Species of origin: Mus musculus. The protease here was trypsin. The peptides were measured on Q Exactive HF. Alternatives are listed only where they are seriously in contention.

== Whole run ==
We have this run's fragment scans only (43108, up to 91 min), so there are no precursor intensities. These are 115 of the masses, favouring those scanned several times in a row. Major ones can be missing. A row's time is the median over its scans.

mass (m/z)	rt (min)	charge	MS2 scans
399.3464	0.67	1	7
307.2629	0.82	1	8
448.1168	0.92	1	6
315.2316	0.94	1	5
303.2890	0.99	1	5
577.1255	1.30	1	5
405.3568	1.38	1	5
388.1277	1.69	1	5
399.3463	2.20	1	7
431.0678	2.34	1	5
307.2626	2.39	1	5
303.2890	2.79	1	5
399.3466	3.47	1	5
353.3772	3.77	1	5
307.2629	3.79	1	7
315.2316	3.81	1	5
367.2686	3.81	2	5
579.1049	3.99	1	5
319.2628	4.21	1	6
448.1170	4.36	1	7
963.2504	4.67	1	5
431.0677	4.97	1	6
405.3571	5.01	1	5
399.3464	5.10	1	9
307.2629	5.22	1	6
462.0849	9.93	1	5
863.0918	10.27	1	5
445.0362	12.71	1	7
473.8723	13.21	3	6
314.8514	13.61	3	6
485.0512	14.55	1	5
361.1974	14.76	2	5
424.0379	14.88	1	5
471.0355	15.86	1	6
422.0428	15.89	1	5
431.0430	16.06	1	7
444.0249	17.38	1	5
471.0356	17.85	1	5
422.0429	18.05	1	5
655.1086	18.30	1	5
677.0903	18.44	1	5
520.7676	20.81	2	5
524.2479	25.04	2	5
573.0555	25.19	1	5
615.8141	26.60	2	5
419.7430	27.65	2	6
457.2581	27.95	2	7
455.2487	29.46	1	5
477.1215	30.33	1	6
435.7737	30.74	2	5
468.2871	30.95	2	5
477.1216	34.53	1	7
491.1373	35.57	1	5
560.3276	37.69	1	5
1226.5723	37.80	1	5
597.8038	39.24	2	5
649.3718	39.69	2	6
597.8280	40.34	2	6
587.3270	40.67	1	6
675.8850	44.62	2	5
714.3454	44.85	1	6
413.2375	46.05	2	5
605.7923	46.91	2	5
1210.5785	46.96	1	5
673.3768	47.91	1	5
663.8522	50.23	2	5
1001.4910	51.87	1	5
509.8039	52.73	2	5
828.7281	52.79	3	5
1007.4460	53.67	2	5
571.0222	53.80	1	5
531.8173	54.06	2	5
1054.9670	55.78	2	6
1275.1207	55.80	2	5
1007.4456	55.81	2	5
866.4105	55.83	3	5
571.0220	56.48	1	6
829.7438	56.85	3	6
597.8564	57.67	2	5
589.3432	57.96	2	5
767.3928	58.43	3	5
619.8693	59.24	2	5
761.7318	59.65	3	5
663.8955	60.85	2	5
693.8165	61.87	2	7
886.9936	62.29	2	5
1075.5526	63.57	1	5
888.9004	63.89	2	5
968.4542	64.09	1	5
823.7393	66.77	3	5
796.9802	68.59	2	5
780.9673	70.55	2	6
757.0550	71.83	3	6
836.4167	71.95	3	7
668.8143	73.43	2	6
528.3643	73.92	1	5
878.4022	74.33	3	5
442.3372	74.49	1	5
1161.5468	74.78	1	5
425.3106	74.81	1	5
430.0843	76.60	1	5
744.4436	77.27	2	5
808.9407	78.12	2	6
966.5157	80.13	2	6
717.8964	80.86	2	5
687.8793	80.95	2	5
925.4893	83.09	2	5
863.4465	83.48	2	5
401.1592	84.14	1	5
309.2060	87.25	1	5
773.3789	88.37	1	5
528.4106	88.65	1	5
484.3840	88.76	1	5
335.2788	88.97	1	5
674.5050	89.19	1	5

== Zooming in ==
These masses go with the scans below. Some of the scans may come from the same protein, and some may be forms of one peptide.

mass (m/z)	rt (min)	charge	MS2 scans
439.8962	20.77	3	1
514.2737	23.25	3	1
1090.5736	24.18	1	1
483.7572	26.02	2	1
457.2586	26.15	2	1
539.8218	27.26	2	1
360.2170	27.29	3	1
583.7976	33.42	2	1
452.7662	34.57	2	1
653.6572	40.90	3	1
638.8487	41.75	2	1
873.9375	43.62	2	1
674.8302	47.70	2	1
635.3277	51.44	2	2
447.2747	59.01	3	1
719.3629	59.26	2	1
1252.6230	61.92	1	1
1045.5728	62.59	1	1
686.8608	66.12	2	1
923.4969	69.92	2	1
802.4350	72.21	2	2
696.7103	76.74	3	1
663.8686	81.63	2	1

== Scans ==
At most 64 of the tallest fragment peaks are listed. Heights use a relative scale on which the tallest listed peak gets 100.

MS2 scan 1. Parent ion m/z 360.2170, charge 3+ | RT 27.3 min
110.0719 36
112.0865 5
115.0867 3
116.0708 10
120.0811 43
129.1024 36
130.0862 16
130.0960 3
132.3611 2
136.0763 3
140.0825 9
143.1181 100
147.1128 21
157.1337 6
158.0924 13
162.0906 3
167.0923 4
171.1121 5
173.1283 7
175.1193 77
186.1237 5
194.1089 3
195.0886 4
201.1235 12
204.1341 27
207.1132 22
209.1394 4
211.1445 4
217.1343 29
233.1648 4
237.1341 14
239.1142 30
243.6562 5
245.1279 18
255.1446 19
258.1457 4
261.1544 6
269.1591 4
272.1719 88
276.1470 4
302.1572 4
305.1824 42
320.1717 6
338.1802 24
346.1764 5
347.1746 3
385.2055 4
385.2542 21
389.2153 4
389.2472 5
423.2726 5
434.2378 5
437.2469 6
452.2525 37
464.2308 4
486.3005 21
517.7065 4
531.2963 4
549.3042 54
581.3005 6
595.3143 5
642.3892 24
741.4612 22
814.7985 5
Matches:
* VTHVSGLLPR (prob. 99%)
Protein: Matrix metalloproteinase-9 (Mmp9, P41245)
Fragment assignments: 110.0719 imm H, 112.0865 imm R-NH3, 158.0924 y1-NH3+, 173.1283 a2+, 175.1193 y1+, 201.1235 b2+, 255.1446 y2-NH3+, 258.1457 SGL internal, 272.1719 y2+, 320.1717 b3-H2O+, 338.1802 b3+, 385.2542 y3+, 437.2469 b4+, 581.3005 b6+, 642.3892 y6+, 741.4612 y7+

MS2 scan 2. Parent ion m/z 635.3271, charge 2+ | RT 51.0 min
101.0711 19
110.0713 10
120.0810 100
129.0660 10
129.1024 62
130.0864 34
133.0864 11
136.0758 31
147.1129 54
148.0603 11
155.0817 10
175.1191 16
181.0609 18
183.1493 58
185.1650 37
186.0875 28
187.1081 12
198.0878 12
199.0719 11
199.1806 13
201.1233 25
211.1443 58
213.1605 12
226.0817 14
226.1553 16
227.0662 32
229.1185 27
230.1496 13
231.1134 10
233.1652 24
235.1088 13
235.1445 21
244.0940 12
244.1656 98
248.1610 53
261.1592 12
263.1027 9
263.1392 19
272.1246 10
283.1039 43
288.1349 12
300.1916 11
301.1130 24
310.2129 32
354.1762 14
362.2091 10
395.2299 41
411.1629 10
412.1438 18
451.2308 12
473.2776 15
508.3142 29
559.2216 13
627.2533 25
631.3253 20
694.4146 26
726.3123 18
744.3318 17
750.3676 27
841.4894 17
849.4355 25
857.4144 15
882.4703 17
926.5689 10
Matches:
* QDGQFSVLFTK (prob. 99%)
Protein: Alpha-2-HS-glycoprotein (AHSG, P12763, Bos taurus), a common contaminant
Fragment assignments: 101.0711 a1+, 120.0810 imm F, 129.1024 y1-H2O+, 130.0864 y1-NH3+, 147.1129 y1+, 226.0817 b2-H2O+, 227.0662 b2-NH3+, 230.1496 y2-H2O+, 244.0940 b2+, 248.1610 y2+, 283.1039 b3-H2O+, 300.1916 SVL internal, 301.1130 b3+, 362.2091 LFT internal, 395.2299 y3+, 411.1629 b4-H2O+, 412.1438 b4-NH3+, 508.3142 y4+, 559.2216 b5-NH3+, 694.4146 y6+, 744.3318 b7-H2O+, 841.4894 y7+, 857.4144 b8-H2O+

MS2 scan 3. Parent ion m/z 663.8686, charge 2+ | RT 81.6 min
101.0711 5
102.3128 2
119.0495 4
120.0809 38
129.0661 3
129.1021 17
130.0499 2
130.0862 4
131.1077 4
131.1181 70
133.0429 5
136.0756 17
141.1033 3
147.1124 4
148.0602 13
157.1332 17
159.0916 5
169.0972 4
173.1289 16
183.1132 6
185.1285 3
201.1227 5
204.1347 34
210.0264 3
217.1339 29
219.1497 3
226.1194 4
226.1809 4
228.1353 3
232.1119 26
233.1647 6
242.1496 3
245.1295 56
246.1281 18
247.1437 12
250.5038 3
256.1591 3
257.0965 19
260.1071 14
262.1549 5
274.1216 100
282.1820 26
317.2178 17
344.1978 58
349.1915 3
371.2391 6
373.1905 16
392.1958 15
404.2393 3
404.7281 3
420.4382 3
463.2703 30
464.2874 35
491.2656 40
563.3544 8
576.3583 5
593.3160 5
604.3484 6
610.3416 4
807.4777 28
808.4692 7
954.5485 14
Matches:
* LC[Carbamidomethyl]VFPFVFLGK (prob. 99%)
Protein: Matrix metalloproteinase-9 (Mmp9, P41245)
Fragment assignments: 120.0809 imm F, 129.1021 y1-H2O+, 130.0862 y1-NH3+, 133.0429 imm C(cam), 147.1124 y1+, 204.1347 y2+, 246.1281 a2+, 274.1216 b2+, 282.1820 y5++, 317.2178 y3+, 344.1978 VFP internal, 373.1905 b3+, 392.1958 FPF internal, 404.2393 y7++, 464.2874 y4+, 491.2656 VFPF internal, 563.3544 y5+, 604.3484 PFVFL internal, 807.4777 y7+, 954.5485 y8+

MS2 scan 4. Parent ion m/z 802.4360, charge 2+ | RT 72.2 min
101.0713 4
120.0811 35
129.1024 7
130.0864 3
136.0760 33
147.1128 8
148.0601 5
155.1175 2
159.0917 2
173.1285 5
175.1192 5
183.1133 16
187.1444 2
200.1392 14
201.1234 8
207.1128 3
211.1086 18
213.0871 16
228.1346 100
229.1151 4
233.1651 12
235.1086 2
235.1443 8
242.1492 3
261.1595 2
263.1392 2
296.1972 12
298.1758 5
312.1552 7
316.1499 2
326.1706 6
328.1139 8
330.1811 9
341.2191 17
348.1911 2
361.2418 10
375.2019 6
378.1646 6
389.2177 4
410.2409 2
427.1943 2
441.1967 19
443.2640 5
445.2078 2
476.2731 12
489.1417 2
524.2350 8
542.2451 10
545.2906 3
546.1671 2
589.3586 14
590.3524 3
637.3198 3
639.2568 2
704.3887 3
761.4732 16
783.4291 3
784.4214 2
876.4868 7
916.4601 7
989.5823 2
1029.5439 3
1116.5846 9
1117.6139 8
Matches:
* LNLFSLDPDIDTLK (prob. 99%)
Protein: Dedicator of cytokinesis protein 10 (Dock10, Q8BZN6)
Fragment assignments: 120.0811 imm F, 129.1024 y1-H2O+, 130.0864 y1-NH3+, 147.1128 y1+, 173.1285 SL-CO internal, 183.1133 SL-H2O internal, 200.1392 a2+, 201.1234 SL internal, 207.1128 FS-CO internal, 211.1086 b2-NH3+, 213.0871 DP internal, 228.1346 b2+, 233.1651 LF-CO internal, 235.1086 FS internal, 261.1595 LF internal, 316.1499 SLD internal, 326.1706 LDP internal, 328.1139 DPD internal, 330.1811 LFS-H2O internal, 341.2191 b3+, 348.1911 LFS internal, 361.2418 y3+, 375.2019 NLF internal, 441.1967 LDPD internal, 476.2731 y4+, 542.2451 PDIDT internal, 589.3586 y5+, 704.3887 y6+, 783.4291 y7-H2O+, 784.4214 y7-NH3+, 916.4601 y8+, 1029.5439 y9+, 1116.5846 y10+

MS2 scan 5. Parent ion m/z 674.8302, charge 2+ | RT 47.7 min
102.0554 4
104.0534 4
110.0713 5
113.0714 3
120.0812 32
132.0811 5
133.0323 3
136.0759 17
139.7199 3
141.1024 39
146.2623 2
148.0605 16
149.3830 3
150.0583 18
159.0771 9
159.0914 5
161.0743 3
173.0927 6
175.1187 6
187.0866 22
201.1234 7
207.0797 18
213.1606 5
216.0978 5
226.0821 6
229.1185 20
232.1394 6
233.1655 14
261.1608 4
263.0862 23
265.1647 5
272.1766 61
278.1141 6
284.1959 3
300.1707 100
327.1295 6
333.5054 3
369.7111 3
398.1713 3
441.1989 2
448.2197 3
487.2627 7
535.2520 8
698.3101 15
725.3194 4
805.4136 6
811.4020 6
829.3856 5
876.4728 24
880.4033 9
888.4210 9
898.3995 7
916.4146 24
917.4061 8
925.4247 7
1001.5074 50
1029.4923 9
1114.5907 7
Matches:
* FLYNLYSSEGR (prob. 95%)
Protein: ATP-dependent 6-phosphofructokinase, liver type (Pfkl, P12382)
Fragment assignments: 102.0554 imm E, 120.0812 imm F, 136.0759 imm Y, 175.1187 y1+, 232.1394 y2+, 233.1655 a2+, 261.1608 b2+, 448.2197 y4+, 535.2520 y5+, 698.3101 y6+, 811.4020 y7+, 925.4247 y8+

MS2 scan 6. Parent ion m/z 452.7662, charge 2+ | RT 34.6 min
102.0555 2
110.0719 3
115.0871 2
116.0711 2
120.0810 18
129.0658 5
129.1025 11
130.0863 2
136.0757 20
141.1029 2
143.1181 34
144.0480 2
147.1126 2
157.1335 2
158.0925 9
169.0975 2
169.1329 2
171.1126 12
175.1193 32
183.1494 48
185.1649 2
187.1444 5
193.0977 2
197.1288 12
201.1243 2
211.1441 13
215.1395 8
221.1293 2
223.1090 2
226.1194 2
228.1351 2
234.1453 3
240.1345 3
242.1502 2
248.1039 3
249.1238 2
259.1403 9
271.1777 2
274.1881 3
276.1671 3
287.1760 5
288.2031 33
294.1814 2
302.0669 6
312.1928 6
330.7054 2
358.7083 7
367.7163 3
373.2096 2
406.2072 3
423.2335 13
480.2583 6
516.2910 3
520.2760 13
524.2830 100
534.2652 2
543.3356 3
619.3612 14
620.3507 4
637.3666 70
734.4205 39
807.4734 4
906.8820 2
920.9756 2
Matches:
* VAPLTFTR (prob. 99%)
Protein: Matrix metalloproteinase-9 (Mmp9, P41245)
Fragment assignments: 120.0810 imm F, 141.1029 AP-CO internal, 143.1181 a2+, 158.0925 y1-NH3+, 169.0975 AP internal, 171.1126 b2+, 175.1193 y1+, 183.1494 PL-CO internal, 187.1444 LT-CO internal, 197.1288 LT-H2O internal, 211.1441 PL internal, 215.1395 LT internal, 221.1293 TF-CO internal, 249.1238 TF internal, 259.1403 y2-NH3+, 276.1671 y2+, 294.1814 PLT-H2O internal, 312.1928 PLT internal, 358.7083 y6-H2O++, 367.7163 y6++, 406.2072 y3-NH3+, 423.2335 y3+, 524.2830 y4+, 619.3612 y5-H2O+, 637.3666 y5+, 734.4205 y6+

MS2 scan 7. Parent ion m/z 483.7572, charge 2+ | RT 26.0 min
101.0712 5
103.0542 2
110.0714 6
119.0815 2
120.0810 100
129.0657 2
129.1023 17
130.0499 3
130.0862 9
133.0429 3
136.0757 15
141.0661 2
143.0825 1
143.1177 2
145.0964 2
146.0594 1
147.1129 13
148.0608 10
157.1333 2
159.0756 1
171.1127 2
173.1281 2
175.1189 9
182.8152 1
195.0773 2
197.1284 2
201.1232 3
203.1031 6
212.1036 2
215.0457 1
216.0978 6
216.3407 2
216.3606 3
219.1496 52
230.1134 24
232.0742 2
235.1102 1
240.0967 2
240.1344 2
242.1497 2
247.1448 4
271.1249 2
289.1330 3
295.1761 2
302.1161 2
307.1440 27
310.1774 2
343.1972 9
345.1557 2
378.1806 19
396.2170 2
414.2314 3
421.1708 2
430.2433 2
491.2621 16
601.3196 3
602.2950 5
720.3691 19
Matches:
* FVTQLAC[Carbamidomethyl]K (prob. 98%)
Protein: RNA helicase aquarius (Aqr, Q8CFQ3)
Fragment assignments: 101.0712 imm Q, 120.0810 imm F, 129.1023 y1-H2O+, 130.0862 y1-NH3+, 133.0429 imm C(cam), 147.1129 y1+, 173.1281 VT-CO internal, 201.1232 VT internal, 212.1036 TQ-H2O internal, 219.1496 a2+, 230.1134 TQ internal, 232.0742 AC[Carbamidomethyl] internal, 242.1497 QL internal, 247.1448 b2+, 289.1330 y2-H2O+, 307.1440 y2+, 343.1972 TQL internal, 378.1806 y3+, 491.2621 y4+, 602.2950 y5-NH3+, 720.3691 y6+

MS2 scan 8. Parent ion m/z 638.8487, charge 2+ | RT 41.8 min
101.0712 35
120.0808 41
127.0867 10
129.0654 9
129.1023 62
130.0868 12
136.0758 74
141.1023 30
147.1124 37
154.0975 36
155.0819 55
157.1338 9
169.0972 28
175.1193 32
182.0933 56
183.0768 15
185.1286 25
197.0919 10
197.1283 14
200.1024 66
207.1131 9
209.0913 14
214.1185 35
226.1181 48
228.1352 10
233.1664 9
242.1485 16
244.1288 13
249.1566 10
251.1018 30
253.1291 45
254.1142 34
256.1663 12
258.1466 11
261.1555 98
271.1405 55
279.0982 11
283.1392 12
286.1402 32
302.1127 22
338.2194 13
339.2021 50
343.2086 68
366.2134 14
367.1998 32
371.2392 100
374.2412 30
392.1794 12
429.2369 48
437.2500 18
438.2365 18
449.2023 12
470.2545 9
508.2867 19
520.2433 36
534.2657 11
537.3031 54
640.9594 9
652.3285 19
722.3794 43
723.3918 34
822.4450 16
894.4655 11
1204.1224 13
Matches:
* QAALAAVDYINK (prob. 99%)
Protein: Alpha-2-HS-glycoprotein (AHSG, P12763, Bos taurus), a common contaminant
Fragment assignments: 101.0712 a1+, 129.1023 y1-H2O+, 130.0868 y1-NH3+, 136.0758 imm Y, 147.1124 y1+, 157.1338 AL-CO internal, 182.0933 b2-H2O+, 183.0768 b2-NH3+, 185.1286 AL internal, 200.1024 b2+, 228.1352 IN internal, 242.1485 AAV internal, 244.1288 y2-NH3+, 251.1018 DY-CO internal, 253.1291 b3-H2O+, 254.1142 b3-NH3+, 256.1663 AAL internal, 261.1555 y2+, 271.1405 b3+, 279.0982 DY internal, 286.1402 AVD internal, 366.2134 b4-H2O+, 367.1998 b4-NH3+, 374.2412 y3+, 392.1794 DYI internal, 437.2500 b5-H2O+, 438.2365 b5-NH3+, 449.2023 AVDY internal, 508.2867 b6-H2O+, 537.3031 y4+, 652.3285 y5+, 722.3794 b8-H2O+, 822.4450 y7+

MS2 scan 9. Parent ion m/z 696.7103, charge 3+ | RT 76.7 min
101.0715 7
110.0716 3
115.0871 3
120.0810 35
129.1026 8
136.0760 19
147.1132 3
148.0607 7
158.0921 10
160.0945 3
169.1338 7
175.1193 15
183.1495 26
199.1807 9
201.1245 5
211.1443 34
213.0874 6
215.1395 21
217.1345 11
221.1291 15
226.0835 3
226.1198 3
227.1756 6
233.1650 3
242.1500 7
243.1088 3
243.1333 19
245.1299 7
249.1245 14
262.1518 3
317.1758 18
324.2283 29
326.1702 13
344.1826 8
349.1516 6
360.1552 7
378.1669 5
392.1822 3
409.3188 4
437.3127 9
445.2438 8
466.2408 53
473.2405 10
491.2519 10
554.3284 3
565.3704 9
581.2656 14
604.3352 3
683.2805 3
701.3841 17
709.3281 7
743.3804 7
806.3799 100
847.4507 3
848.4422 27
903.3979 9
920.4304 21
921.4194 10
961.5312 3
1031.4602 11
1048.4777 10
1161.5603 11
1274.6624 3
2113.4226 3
Matches:
* IETFIPLLLQNPQDGFSR (prob. 99%)
Protein: RNA helicase aquarius (Aqr, Q8CFQ3)
Fragment assignments: 101.0715 imm Q, 120.0810 imm F, 158.0921 y1-NH3+, 175.1193 y1+, 183.1495 IP-CO internal, 199.1807 LL-CO internal, 211.1443 IP internal, 215.1395 a2+, 221.1291 TF-CO internal, 226.1198 PQ internal, 227.1756 LL internal, 242.1500 LQ internal, 243.1088 QN internal, 243.1333 b2+, 249.1245 TF internal, 262.1518 y2+, 324.2283 IPL internal, 326.1702 b3-H2O+, 344.1826 b3+, 360.1552 ETF-H2O internal, 378.1669 ETF internal, 437.3127 IPLL internal, 466.2408 y4+, 473.2405 b4-H2O+, 491.2519 b4+, 565.3704 PLLLQ internal, 581.2656 y5+, 604.3352 b5+, 701.3841 b6+, 709.3281 y6+, 806.3799 y7+, 903.3979 y8-NH3+, 920.4304 y8+, 1031.4602 y9-NH3+, 1048.4777 y9+, 1161.5603 y10+, 1274.6624 y11+

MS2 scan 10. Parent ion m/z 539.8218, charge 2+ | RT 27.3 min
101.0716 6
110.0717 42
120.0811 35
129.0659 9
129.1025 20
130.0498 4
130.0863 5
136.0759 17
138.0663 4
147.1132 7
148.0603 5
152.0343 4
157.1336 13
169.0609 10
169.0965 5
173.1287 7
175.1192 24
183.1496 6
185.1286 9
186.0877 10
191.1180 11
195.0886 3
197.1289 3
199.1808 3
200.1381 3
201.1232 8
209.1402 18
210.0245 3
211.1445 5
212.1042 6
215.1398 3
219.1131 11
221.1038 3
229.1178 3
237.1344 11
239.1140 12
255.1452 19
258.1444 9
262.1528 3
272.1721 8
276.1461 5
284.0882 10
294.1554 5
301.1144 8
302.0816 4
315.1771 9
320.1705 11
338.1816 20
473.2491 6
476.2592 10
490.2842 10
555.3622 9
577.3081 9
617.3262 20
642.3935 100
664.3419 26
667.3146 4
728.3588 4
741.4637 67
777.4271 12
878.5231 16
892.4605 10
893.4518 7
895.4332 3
The same neutral mass as scan 1, at another charge and at about the same time. The peaks in common include that scan's b2+, b3+, y1+, y2+, y6+ and y7+.
Matches:
* VTHVSGLLPR (prob. 99%)
Protein: Matrix metalloproteinase-9 (Mmp9, P41245)
Fragment assignments: 110.0717 imm H, 173.1287 a2+, 175.1192 y1+, 183.1496 LP-CO internal, 201.1232 b2+, 209.1402 HV-CO internal, 211.1445 LP internal, 221.1038 TH-H2O internal, 237.1344 HV internal, 239.1140 TH internal, 255.1452 y2-NH3+, 258.1444 SGL internal, 272.1721 y2+, 320.1705 b3-H2O+, 338.1816 b3+, 490.2842 y9++, 555.3622 y5+, 642.3935 y6+, 741.4637 y7+, 878.5231 y8+

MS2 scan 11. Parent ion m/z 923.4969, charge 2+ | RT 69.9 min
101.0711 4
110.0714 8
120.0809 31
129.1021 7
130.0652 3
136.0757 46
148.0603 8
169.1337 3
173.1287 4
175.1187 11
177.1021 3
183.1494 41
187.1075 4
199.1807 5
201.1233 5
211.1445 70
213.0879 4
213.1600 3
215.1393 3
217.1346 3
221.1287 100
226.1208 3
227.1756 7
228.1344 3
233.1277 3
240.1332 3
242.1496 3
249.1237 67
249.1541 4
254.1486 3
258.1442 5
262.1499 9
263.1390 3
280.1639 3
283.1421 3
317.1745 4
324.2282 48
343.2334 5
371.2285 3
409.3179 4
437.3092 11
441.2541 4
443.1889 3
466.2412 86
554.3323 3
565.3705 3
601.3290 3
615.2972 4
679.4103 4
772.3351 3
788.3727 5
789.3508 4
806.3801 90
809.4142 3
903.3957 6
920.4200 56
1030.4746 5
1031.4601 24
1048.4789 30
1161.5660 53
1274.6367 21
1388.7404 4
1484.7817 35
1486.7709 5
Relative to scan 9, this peptide measures about 242.13 Da lighter. Shared peaks include that scan's y1+, y2+, y4+, y7+, y8+, y9+, y10+ and y11+. Moved by the same mass: scan 9's b4+ to 249.1237 (b2+ here).
Matches:
* TFIPLLLQNPQDGFSR (prob. 99%)
Protein: RNA helicase aquarius (Aqr, Q8CFQ3)
Fragment assignments: 101.0711 imm Q, 120.0809 imm F, 175.1187 y1+, 183.1494 IP-CO internal, 199.1807 LL-CO internal, 211.1445 IP internal, 221.1287 a2+, 227.1756 LL internal, 242.1496 LQ internal, 249.1237 b2+, 262.1499 y2+, 324.2282 IPL internal, 437.3092 IPLL internal, 441.2541 b4-H2O+, 466.2412 y4+, 554.3323 b5-H2O+, 565.3705 PLLLQ internal, 679.4103 PLLLQN internal, 788.3727 y7-H2O+, 789.3508 y7-NH3+, 806.3801 y7+, 903.3957 y8-NH3+, 920.4200 y8+, 1030.4746 y9-H2O+, 1031.4601 y9-NH3+, 1048.4789 y9+, 1161.5660 y10+, 1274.6367 y11+, 1484.7817 y13+

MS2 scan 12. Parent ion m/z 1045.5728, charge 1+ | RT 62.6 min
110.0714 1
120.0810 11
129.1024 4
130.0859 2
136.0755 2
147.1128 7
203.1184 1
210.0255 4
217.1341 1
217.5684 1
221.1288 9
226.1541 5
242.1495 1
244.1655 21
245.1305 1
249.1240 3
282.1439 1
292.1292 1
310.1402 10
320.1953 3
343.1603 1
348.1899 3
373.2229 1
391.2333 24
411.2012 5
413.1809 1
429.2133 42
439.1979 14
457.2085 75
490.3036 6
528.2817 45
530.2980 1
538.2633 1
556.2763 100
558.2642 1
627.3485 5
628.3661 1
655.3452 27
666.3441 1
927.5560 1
Matches:
* [Gln->pyro-Glu]-QPTFVVFPK (prob. 99%)
Protein: Matrix metalloproteinase-9 (Mmp9, P41245)
Fragment assignments: 120.0810 imm F, 129.1024 y1-H2O+, 147.1128 y1+, 217.1341 FP-CO internal, 221.1288 TF-CO internal, 226.1541 y2-H2O+, 244.1655 y2+, 245.1305 FP internal, 249.1240 TF internal, 282.1439 a3+, 310.1402 b3+, 348.1899 TFV internal, 373.2229 y3-H2O+, 391.2333 y3+, 429.2133 a4+, 439.1979 b4-H2O+, 457.2085 b4+, 490.3036 y4+, 528.2817 a5+, 538.2633 b5-H2O+, 556.2763 b5+, 627.3485 a6+, 655.3452 b6+

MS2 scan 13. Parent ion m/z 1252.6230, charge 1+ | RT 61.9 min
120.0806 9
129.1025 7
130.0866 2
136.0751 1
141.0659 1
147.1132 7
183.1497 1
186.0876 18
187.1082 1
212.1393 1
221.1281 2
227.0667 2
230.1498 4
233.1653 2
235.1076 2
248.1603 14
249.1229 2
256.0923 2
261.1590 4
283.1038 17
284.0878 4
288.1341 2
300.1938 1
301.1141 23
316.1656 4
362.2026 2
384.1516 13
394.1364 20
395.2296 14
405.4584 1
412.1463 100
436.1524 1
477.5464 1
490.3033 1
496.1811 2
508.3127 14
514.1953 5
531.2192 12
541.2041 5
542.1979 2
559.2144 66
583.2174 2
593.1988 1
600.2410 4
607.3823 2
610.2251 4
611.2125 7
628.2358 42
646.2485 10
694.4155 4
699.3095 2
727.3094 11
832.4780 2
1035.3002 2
Relative to scan 2, the neutral mass is about 17.02 Da lighter. Shared peaks include scan 2's y1+, y2+, y3+, y4+ and y6+. Shifted by that mass: that scan's b2+ to 227.0667, b3+ to 284.0878.
Matches:
* [Gln->pyro-Glu]-QDGQFSVLFTK (prob. 99%)
Protein: Alpha-2-HS-glycoprotein (AHSG, P12763, Bos taurus), a common contaminant
Fragment assignments: 120.0806 imm F, 129.1025 y1-H2O+, 147.1132 y1+, 186.0876 GQ internal, 187.1082 SV internal, 221.1281 FT-CO internal, 227.0667 b2+, 230.1498 y2-H2O+, 233.1653 LF-CO internal, 235.1076 FS internal, 248.1603 y2+, 249.1229 FT internal, 256.0923 a3+, 261.1590 LF internal, 284.0878 b3+, 300.1938 SVL internal, 301.1141 DGQ internal, 384.1516 a4+, 395.2296 y3+, 412.1463 b4+, 490.3033 y4-H2O+, 508.3127 y4+, 531.2192 a5+, 541.2041 b5-H2O+, 559.2144 b5+, 607.3823 y5+, 628.2358 b6-H2O+, 646.2485 b6+, 694.4155 y6+, 727.3094 b7-H2O+

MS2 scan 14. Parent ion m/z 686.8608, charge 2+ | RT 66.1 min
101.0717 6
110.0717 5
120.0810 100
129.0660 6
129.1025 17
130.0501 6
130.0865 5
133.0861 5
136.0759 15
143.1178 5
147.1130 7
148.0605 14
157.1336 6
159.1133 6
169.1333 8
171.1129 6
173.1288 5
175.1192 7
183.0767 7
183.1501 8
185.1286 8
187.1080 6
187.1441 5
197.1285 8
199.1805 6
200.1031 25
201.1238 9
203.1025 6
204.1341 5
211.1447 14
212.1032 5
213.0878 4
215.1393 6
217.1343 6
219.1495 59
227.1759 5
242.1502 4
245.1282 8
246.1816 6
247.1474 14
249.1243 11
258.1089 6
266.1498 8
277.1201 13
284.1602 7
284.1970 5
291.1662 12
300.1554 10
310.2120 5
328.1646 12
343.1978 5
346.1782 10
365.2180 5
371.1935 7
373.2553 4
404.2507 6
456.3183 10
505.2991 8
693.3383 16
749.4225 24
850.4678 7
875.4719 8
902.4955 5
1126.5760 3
Matches:
* FVFETPFTLSGK (prob. 99%)
Protein: Dedicator of cytokinesis protein 10 (Dock10, Q8BZN6)
Fragment assignments: 120.0810 imm F, 129.1025 y1-H2O+, 130.0865 y1-NH3+, 147.1130 y1+, 187.1080 y2-NH3+, 204.1341 y2+, 219.1495 a2+, 247.1474 b2+, 291.1662 y3+, 328.1646 TPF-H2O internal, 346.1782 TPF internal, 404.2507 y4+, 505.2991 y5+, 749.4225 y7+, 850.4678 y8+, 1126.5760 y10+

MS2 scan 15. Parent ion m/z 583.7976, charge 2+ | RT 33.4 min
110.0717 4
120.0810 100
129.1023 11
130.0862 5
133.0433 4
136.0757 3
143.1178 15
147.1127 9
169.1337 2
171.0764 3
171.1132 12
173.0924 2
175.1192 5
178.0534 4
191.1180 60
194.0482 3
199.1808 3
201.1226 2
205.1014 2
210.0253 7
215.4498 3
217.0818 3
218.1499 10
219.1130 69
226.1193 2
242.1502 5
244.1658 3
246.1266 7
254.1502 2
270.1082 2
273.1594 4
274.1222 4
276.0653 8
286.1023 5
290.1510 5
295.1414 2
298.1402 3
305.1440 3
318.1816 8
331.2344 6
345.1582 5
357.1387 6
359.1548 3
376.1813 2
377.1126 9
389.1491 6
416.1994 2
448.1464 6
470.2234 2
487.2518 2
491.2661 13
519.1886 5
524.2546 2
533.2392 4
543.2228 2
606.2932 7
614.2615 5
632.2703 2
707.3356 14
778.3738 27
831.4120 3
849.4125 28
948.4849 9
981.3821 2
Matches:
* FAVAATDC[Carbamidomethyl]IAK (prob. 99%)
Protein: Alpha-2-HS-glycoprotein (AHSG, P12763, Bos taurus), a common contaminant
Fragment assignments: 120.0810 imm F, 129.1023 y1-H2O+, 130.0862 y1-NH3+, 133.0433 imm C(cam), 143.1178 AV-CO internal, 147.1127 y1+, 171.1132 AV internal, 173.0924 AT internal, 191.1180 a2+, 201.1226 y2-NH3+, 217.0818 TD internal, 218.1499 y2+, 219.1130 b2+, 242.1502 AVA internal, 246.1266 C[Carbamidomethyl]I-CO internal, 274.1222 C[Carbamidomethyl]I internal, 276.0653 DC[Carbamidomethyl] internal, 318.1816 b3+, 331.2344 y3+, 345.1582 C[Carbamidomethyl]IA internal, 359.1548 AATD internal, 377.1126 TDC[Carbamidomethyl] internal, 389.1491 DC[Carbamidomethyl]I internal, 491.2661 y4+, 606.2932 y5+, 707.3356 y6+, 778.3738 y7+, 831.4120 y8-H2O+, 849.4125 y8+, 948.4849 y9+

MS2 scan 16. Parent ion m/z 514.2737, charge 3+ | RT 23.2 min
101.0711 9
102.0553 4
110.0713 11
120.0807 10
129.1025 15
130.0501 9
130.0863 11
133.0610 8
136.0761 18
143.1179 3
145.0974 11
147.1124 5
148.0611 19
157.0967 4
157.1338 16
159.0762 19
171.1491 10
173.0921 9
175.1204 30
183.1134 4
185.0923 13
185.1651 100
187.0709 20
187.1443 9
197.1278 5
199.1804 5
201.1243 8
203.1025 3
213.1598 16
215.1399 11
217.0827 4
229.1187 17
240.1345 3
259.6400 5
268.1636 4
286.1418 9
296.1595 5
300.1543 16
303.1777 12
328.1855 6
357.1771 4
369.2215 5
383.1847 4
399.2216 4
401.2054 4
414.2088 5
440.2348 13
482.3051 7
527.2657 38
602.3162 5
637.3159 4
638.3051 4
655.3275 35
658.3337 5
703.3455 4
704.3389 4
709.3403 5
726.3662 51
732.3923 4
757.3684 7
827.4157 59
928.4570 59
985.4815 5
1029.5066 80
Matches:
* VIDAITTTAQSHQR (prob. 99%)
Protein: ATP-dependent 6-phosphofructokinase, liver type (Pfkl, P12382)
Fragment assignments: 101.0711 imm Q, 110.0713 imm H, 145.0974 TA-CO internal, 159.0762 DA-CO internal, 173.0921 TA internal, 175.1204 y1+, 185.0923 TT-H2O internal, 185.1651 a2+, 187.0709 DA internal, 187.1443 IT-CO internal, 197.1278 IT-H2O internal, 201.1243 ID-CO internal, 203.1025 TT internal, 213.1598 b2+, 215.1399 IT internal, 229.1187 ID internal, 300.1543 IDA internal, 303.1777 y2+, 328.1855 b3+, 399.2216 b4+, 401.2054 DAIT internal, 414.2088 y7++, 440.2348 y3+, 527.2657 y4+, 637.3159 y5-H2O+, 638.3051 y5-NH3+, 655.3275 y5+, 709.3403 y6-NH3+, 726.3662 y6+, 827.4157 y7+, 928.4570 y8+, 1029.5066 y9+

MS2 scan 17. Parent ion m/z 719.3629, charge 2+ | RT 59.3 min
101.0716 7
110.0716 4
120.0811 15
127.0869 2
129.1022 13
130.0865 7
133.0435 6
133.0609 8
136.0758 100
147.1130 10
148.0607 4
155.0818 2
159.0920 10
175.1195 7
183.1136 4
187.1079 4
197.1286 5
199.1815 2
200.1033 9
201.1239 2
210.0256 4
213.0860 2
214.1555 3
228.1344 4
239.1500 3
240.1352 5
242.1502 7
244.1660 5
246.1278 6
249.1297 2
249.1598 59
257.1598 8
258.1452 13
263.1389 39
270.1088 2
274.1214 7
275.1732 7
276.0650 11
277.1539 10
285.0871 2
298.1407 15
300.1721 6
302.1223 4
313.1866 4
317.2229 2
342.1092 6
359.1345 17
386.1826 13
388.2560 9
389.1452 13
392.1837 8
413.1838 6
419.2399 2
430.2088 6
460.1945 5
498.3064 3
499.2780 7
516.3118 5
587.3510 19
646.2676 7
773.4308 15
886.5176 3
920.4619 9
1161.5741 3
Matches:
* YLDC[Carbamidomethyl]LWAQIQK (prob. 99%)
Protein: Nuclear cap-binding protein subunit 1 (Ncbp1, Q3UYV9)
Fragment assignments: 101.0716 imm Q, 129.1022 y1-H2O+, 130.0865 y1-NH3+, 133.0435 imm C(cam), 136.0758 imm Y, 147.1130 y1+, 159.0920 imm W, 200.1033 AQ internal, 214.1555 QI-CO internal, 242.1502 QI internal, 246.1278 C[Carbamidomethyl]L-CO internal, 249.1598 a2+, 257.1598 y2-H2O+, 258.1452 y2-NH3+, 274.1214 C[Carbamidomethyl]L internal, 275.1732 y2+, 276.0650 DC[Carbamidomethyl] internal, 277.1539 b2+, 300.1721 LW internal, 313.1866 AQI internal, 386.1826 WAQ internal, 388.2560 y3+, 392.1837 b3+, 498.3064 y4-H2O+, 516.3118 y4+, 587.3510 y5+, 773.4308 y6+, 886.5176 y7+, 1161.5741 y9+

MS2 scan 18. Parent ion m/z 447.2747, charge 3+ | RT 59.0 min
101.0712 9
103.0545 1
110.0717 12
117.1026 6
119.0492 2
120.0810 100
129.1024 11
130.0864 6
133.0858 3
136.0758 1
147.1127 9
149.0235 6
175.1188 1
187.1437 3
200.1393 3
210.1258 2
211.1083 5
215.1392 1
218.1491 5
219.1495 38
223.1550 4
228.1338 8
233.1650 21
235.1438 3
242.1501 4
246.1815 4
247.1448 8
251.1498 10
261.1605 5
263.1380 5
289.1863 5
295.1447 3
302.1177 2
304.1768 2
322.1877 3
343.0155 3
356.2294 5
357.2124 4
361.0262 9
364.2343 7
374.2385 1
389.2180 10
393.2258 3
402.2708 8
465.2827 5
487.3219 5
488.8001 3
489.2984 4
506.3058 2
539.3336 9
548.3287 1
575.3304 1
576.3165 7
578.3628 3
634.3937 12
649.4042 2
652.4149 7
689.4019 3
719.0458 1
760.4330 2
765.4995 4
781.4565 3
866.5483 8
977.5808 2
Matches:
* VFVQTLLHLAAK (prob. 99%)
Protein: Nuclear cap-binding protein subunit 1 (Ncbp1, Q3UYV9)
Fragment assignments: 101.0712 imm Q, 110.0717 imm H, 120.0810 imm F, 129.1024 y1-H2O+, 130.0864 y1-NH3+, 147.1127 y1+, 187.1437 TL-CO internal, 200.1393 y2-H2O+, 215.1392 TL internal, 218.1491 y2+, 219.1495 a2+, 223.1550 LH-CO internal, 228.1338 VQ internal, 247.1448 b2+, 251.1498 LH internal, 289.1863 y3+, 322.1877 HLA internal, 364.2343 LLH internal, 393.2258 HLAA internal, 402.2708 y4+, 465.2827 TLLH internal, 488.8001 y9-H2O++, 489.2984 y9-NH3++, 539.3336 y5+, 652.4149 y6+, 765.4995 y7+, 866.5483 y8+, 977.5808 y9-NH3+

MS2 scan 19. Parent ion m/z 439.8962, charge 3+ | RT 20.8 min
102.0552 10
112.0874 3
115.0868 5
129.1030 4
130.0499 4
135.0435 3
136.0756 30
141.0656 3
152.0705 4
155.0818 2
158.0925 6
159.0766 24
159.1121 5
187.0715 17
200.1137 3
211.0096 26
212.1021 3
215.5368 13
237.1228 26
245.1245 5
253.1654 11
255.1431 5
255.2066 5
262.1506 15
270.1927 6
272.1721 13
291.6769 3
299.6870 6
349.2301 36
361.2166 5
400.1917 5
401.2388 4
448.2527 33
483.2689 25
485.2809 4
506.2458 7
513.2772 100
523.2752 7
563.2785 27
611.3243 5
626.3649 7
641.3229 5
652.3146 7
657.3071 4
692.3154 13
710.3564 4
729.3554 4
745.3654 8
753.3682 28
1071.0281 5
Matches:
* IRQDIEDSVSR (prob. 99%)
Protein: RNA helicase aquarius (Aqr, Q8CFQ3)
Fragment assignments: 102.0552 imm E, 112.0874 imm R-NH3, 158.0925 y1-NH3+, 245.1245 y2-NH3+, 253.1654 b2-NH3+, 262.1506 y2+, 270.1927 b2+, 361.2166 y3+, 400.1917 RQD internal, 448.2527 y4+, 485.2809 a4+, 513.2772 b4+, 563.2785 y5+, 626.3649 b5+, 692.3154 y6+

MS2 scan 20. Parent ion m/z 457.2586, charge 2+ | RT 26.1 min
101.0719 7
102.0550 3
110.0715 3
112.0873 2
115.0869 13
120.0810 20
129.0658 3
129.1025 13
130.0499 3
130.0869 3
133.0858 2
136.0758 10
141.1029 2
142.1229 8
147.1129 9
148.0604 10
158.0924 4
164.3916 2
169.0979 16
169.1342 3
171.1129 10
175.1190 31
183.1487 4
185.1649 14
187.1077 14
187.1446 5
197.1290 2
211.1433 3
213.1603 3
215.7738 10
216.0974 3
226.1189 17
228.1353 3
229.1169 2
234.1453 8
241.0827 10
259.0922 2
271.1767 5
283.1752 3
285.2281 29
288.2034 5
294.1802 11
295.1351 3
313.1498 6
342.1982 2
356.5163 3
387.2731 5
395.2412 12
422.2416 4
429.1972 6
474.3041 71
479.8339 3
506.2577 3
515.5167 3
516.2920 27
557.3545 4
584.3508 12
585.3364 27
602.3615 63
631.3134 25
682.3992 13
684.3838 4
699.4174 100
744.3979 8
Matches:
* VDPQSVIR (prob. 99%)
Protein: Matrix metalloproteinase-9 (Mmp9, P41245)
Fragment assignments: 101.0719 imm Q, 112.0873 imm R-NH3, 158.0924 y1-NH3+, 175.1190 y1+, 185.1649 VI-CO internal, 187.1077 a2+, 213.1603 VI internal, 216.0974 QS internal, 226.1189 PQ internal, 271.1767 y2-NH3+, 288.2034 y2+, 313.1498 PQS internal, 387.2731 y3+, 474.3041 y4+, 584.3508 y5-H2O+, 585.3364 y5-NH3+, 602.3615 y5+, 699.4174 y6+

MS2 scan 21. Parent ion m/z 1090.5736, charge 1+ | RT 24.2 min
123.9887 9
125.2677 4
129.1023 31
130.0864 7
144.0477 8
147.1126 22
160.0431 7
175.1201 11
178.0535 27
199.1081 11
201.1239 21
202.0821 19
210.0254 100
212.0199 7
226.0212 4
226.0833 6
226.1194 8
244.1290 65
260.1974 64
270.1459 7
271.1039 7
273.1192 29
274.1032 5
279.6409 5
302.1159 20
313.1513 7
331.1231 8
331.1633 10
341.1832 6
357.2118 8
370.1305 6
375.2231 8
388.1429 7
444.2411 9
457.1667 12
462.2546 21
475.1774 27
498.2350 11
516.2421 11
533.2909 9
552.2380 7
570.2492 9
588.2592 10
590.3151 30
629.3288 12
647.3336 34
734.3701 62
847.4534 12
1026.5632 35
Matches:
* SGVISGGASDLK (prob. 99%)
Protein: Structural maintenance of chromosomes protein 1A (Smc1a, Q9CU62)
Fragment assignments: 129.1023 y1-H2O+, 147.1126 y1+, 201.1239 IS internal, 202.0821 SGG internal, 244.1290 b3+, 260.1974 y2+, 273.1192 SGGA internal, 274.1032 ASD internal, 331.1231 GASD internal, 357.2118 b4+, 375.2231 y3+, 444.2411 b5+, 462.2546 y4+, 533.2909 y5+, 590.3151 y6+, 629.3288 b8+, 647.3336 y7+, 734.3701 y8+, 847.4534 y9+

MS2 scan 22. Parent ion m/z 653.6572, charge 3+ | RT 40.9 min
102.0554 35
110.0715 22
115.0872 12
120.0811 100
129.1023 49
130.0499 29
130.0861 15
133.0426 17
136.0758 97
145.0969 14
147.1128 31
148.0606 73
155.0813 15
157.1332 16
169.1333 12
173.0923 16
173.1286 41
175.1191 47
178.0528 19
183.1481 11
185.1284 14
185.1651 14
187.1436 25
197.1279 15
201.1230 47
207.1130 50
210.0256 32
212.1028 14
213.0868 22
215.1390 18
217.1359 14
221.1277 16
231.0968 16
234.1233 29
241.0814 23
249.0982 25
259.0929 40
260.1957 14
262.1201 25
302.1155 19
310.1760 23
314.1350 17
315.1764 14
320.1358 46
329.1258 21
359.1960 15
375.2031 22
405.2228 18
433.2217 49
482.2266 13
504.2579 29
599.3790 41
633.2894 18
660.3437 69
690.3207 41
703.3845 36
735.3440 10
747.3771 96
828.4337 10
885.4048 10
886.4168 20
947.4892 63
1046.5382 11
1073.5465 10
Matches:
* ATPDTPAC[Carbamidomethyl]VVSLSGNQSVR (prob. 90%)
Protein: ATP-dependent 6-phosphofructokinase, liver type (Pfkl, P12382)
Fragment assignments: 133.0426 imm C(cam), 145.0969 a2+, 155.0813 b2-H2O+, 173.0923 b2+, 175.1191 y1+, 660.3437 y6+, 747.3771 y7+, 947.4892 y9+

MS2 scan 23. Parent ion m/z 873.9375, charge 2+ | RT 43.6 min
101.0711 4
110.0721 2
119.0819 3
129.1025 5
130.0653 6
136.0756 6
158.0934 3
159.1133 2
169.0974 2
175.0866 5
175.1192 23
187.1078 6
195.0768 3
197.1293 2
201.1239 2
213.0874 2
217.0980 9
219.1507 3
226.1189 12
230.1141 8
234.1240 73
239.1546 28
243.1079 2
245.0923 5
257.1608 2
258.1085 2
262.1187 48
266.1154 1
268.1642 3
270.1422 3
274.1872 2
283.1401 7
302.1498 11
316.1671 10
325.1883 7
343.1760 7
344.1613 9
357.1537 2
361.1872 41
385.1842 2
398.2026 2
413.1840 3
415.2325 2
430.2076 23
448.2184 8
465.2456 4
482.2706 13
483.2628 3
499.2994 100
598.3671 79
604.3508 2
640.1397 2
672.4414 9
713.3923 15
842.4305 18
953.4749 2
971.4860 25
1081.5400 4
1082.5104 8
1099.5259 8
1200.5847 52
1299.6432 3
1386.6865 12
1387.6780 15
Matches:
* NFVSVTQEEDVPQVR (prob. 99%)
Protein: Nuclear cap-binding protein subunit 1 (Ncbp1, Q3UYV9)
Fragment assignments: 101.0711 imm Q, 158.0934 y1-NH3+, 159.1133 VS-CO internal, 169.0974 VS-H2O internal, 175.1192 y1+, 187.1078 VS internal, 197.1293 VP internal, 201.1239 VT internal, 226.1189 PQ internal, 230.1141 TQ internal, 234.1240 a2+, 245.0923 b2-NH3+, 257.1608 y2-NH3+, 258.1085 QE internal, 262.1187 b2+, 274.1872 y2+, 325.1883 VPQ internal, 343.1760 b3-H2O+, 344.1613 b3-NH3+, 361.1872 b3+, 430.2076 b4-H2O+, 448.2184 b4+, 482.2706 y4-NH3+, 499.2994 y4+, 598.3671 y5+, 713.3923 y6+, 842.4305 y7+, 953.4749 y8-H2O+, 971.4860 y8+, 1082.5104 y9-NH3+, 1200.5847 y10+, 1299.6432 y11+, 1386.6865 y12+, 1387.6780 y12+ isotope

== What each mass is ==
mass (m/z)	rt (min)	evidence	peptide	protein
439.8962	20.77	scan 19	IRQDIEDSVSR	Aqr
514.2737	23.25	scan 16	VIDAITTTAQSHQR	Pfkl
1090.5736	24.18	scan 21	SGVISGGASDLK	Smc1a
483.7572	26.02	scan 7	FVTQLAC[Carbamidomethyl]K	Aqr
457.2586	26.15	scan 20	VDPQSVIR	Mmp9
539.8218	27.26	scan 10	VTHVSGLLPR	Mmp9
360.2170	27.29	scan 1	VTHVSGLLPR	Mmp9
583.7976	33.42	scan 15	FAVAATDC[Carbamidomethyl]IAK	AHSG of Bos taurus, a contaminant
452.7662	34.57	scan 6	VAPLTFTR	Mmp9
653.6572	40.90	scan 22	ATPDTPAC[Carbamidomethyl]VVSLSGNQSVR	Pfkl
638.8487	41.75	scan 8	QAALAAVDYINK	AHSG of Bos taurus, a contaminant
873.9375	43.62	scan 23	NFVSVTQEEDVPQVR	Ncbp1
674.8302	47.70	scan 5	FLYNLYSSEGR	Pfkl
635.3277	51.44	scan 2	QDGQFSVLFTK	AHSG of Bos taurus, a contaminant
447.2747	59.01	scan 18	VFVQTLLHLAAK	Ncbp1
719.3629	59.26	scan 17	YLDC[Carbamidomethyl]LWAQIQK	Ncbp1
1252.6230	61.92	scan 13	[Gln->pyro-Glu]-QDGQFSVLFTK	AHSG of Bos taurus, a contaminant
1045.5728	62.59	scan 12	[Gln->pyro-Glu]-QPTFVVFPK	Mmp9
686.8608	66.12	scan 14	FVFETPFTLSGK	Dock10
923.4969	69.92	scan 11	TFIPLLLQNPQDGFSR	Aqr
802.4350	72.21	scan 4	LNLFSLDPDIDTLK	Dock10
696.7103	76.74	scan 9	IETFIPLLLQNPQDGFSR	Aqr
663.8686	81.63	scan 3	LC[Carbamidomethyl]VFPFVFLGK	Mmp9

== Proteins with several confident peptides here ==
- Scans 1, 3, 6, 10, 12 and 20: 5 peptides of Matrix metalloproteinase-9 (Mmp9, P41245). These scans cover residues 25-33, 151-158, 346-356, 628-637 and 660-667 of its 730 residues.
- Scans 2, 8, 13 and 15: 3 peptides of Alpha-2-HS-glycoprotein (AHSG, P12763, Bos taurus), a common contaminant. These scans cover residues 39-50, 121-131 and 201-211 of its 359 residues.
- Scans 4 and 14: 2 peptides of Dedicator of cytokinesis protein 10 (Dock10, Q8BZN6). These scans cover residues 357-370 and 1977-1988 of its 2187 residues.
- Scans 5, 16 and 22: 3 peptides of ATP-dependent 6-phosphofructokinase, liver type (Pfkl, P12382). These scans cover residues 188-201, 327-345 and 638-648 of its 780 residues.
- Scans 7, 9, 11 and 19: 4 peptides of RNA helicase aquarius (Aqr, Q8CFQ3). These scans cover residues 22-29, 481-491 and 1074-1091 of its 1481 residues.
- Scans 17, 18 and 23: 3 peptides of Nuclear cap-binding protein subunit 1 (Ncbp1, Q3UYV9). These scans cover residues 151-165, 228-238 and 546-557 of its 790 residues.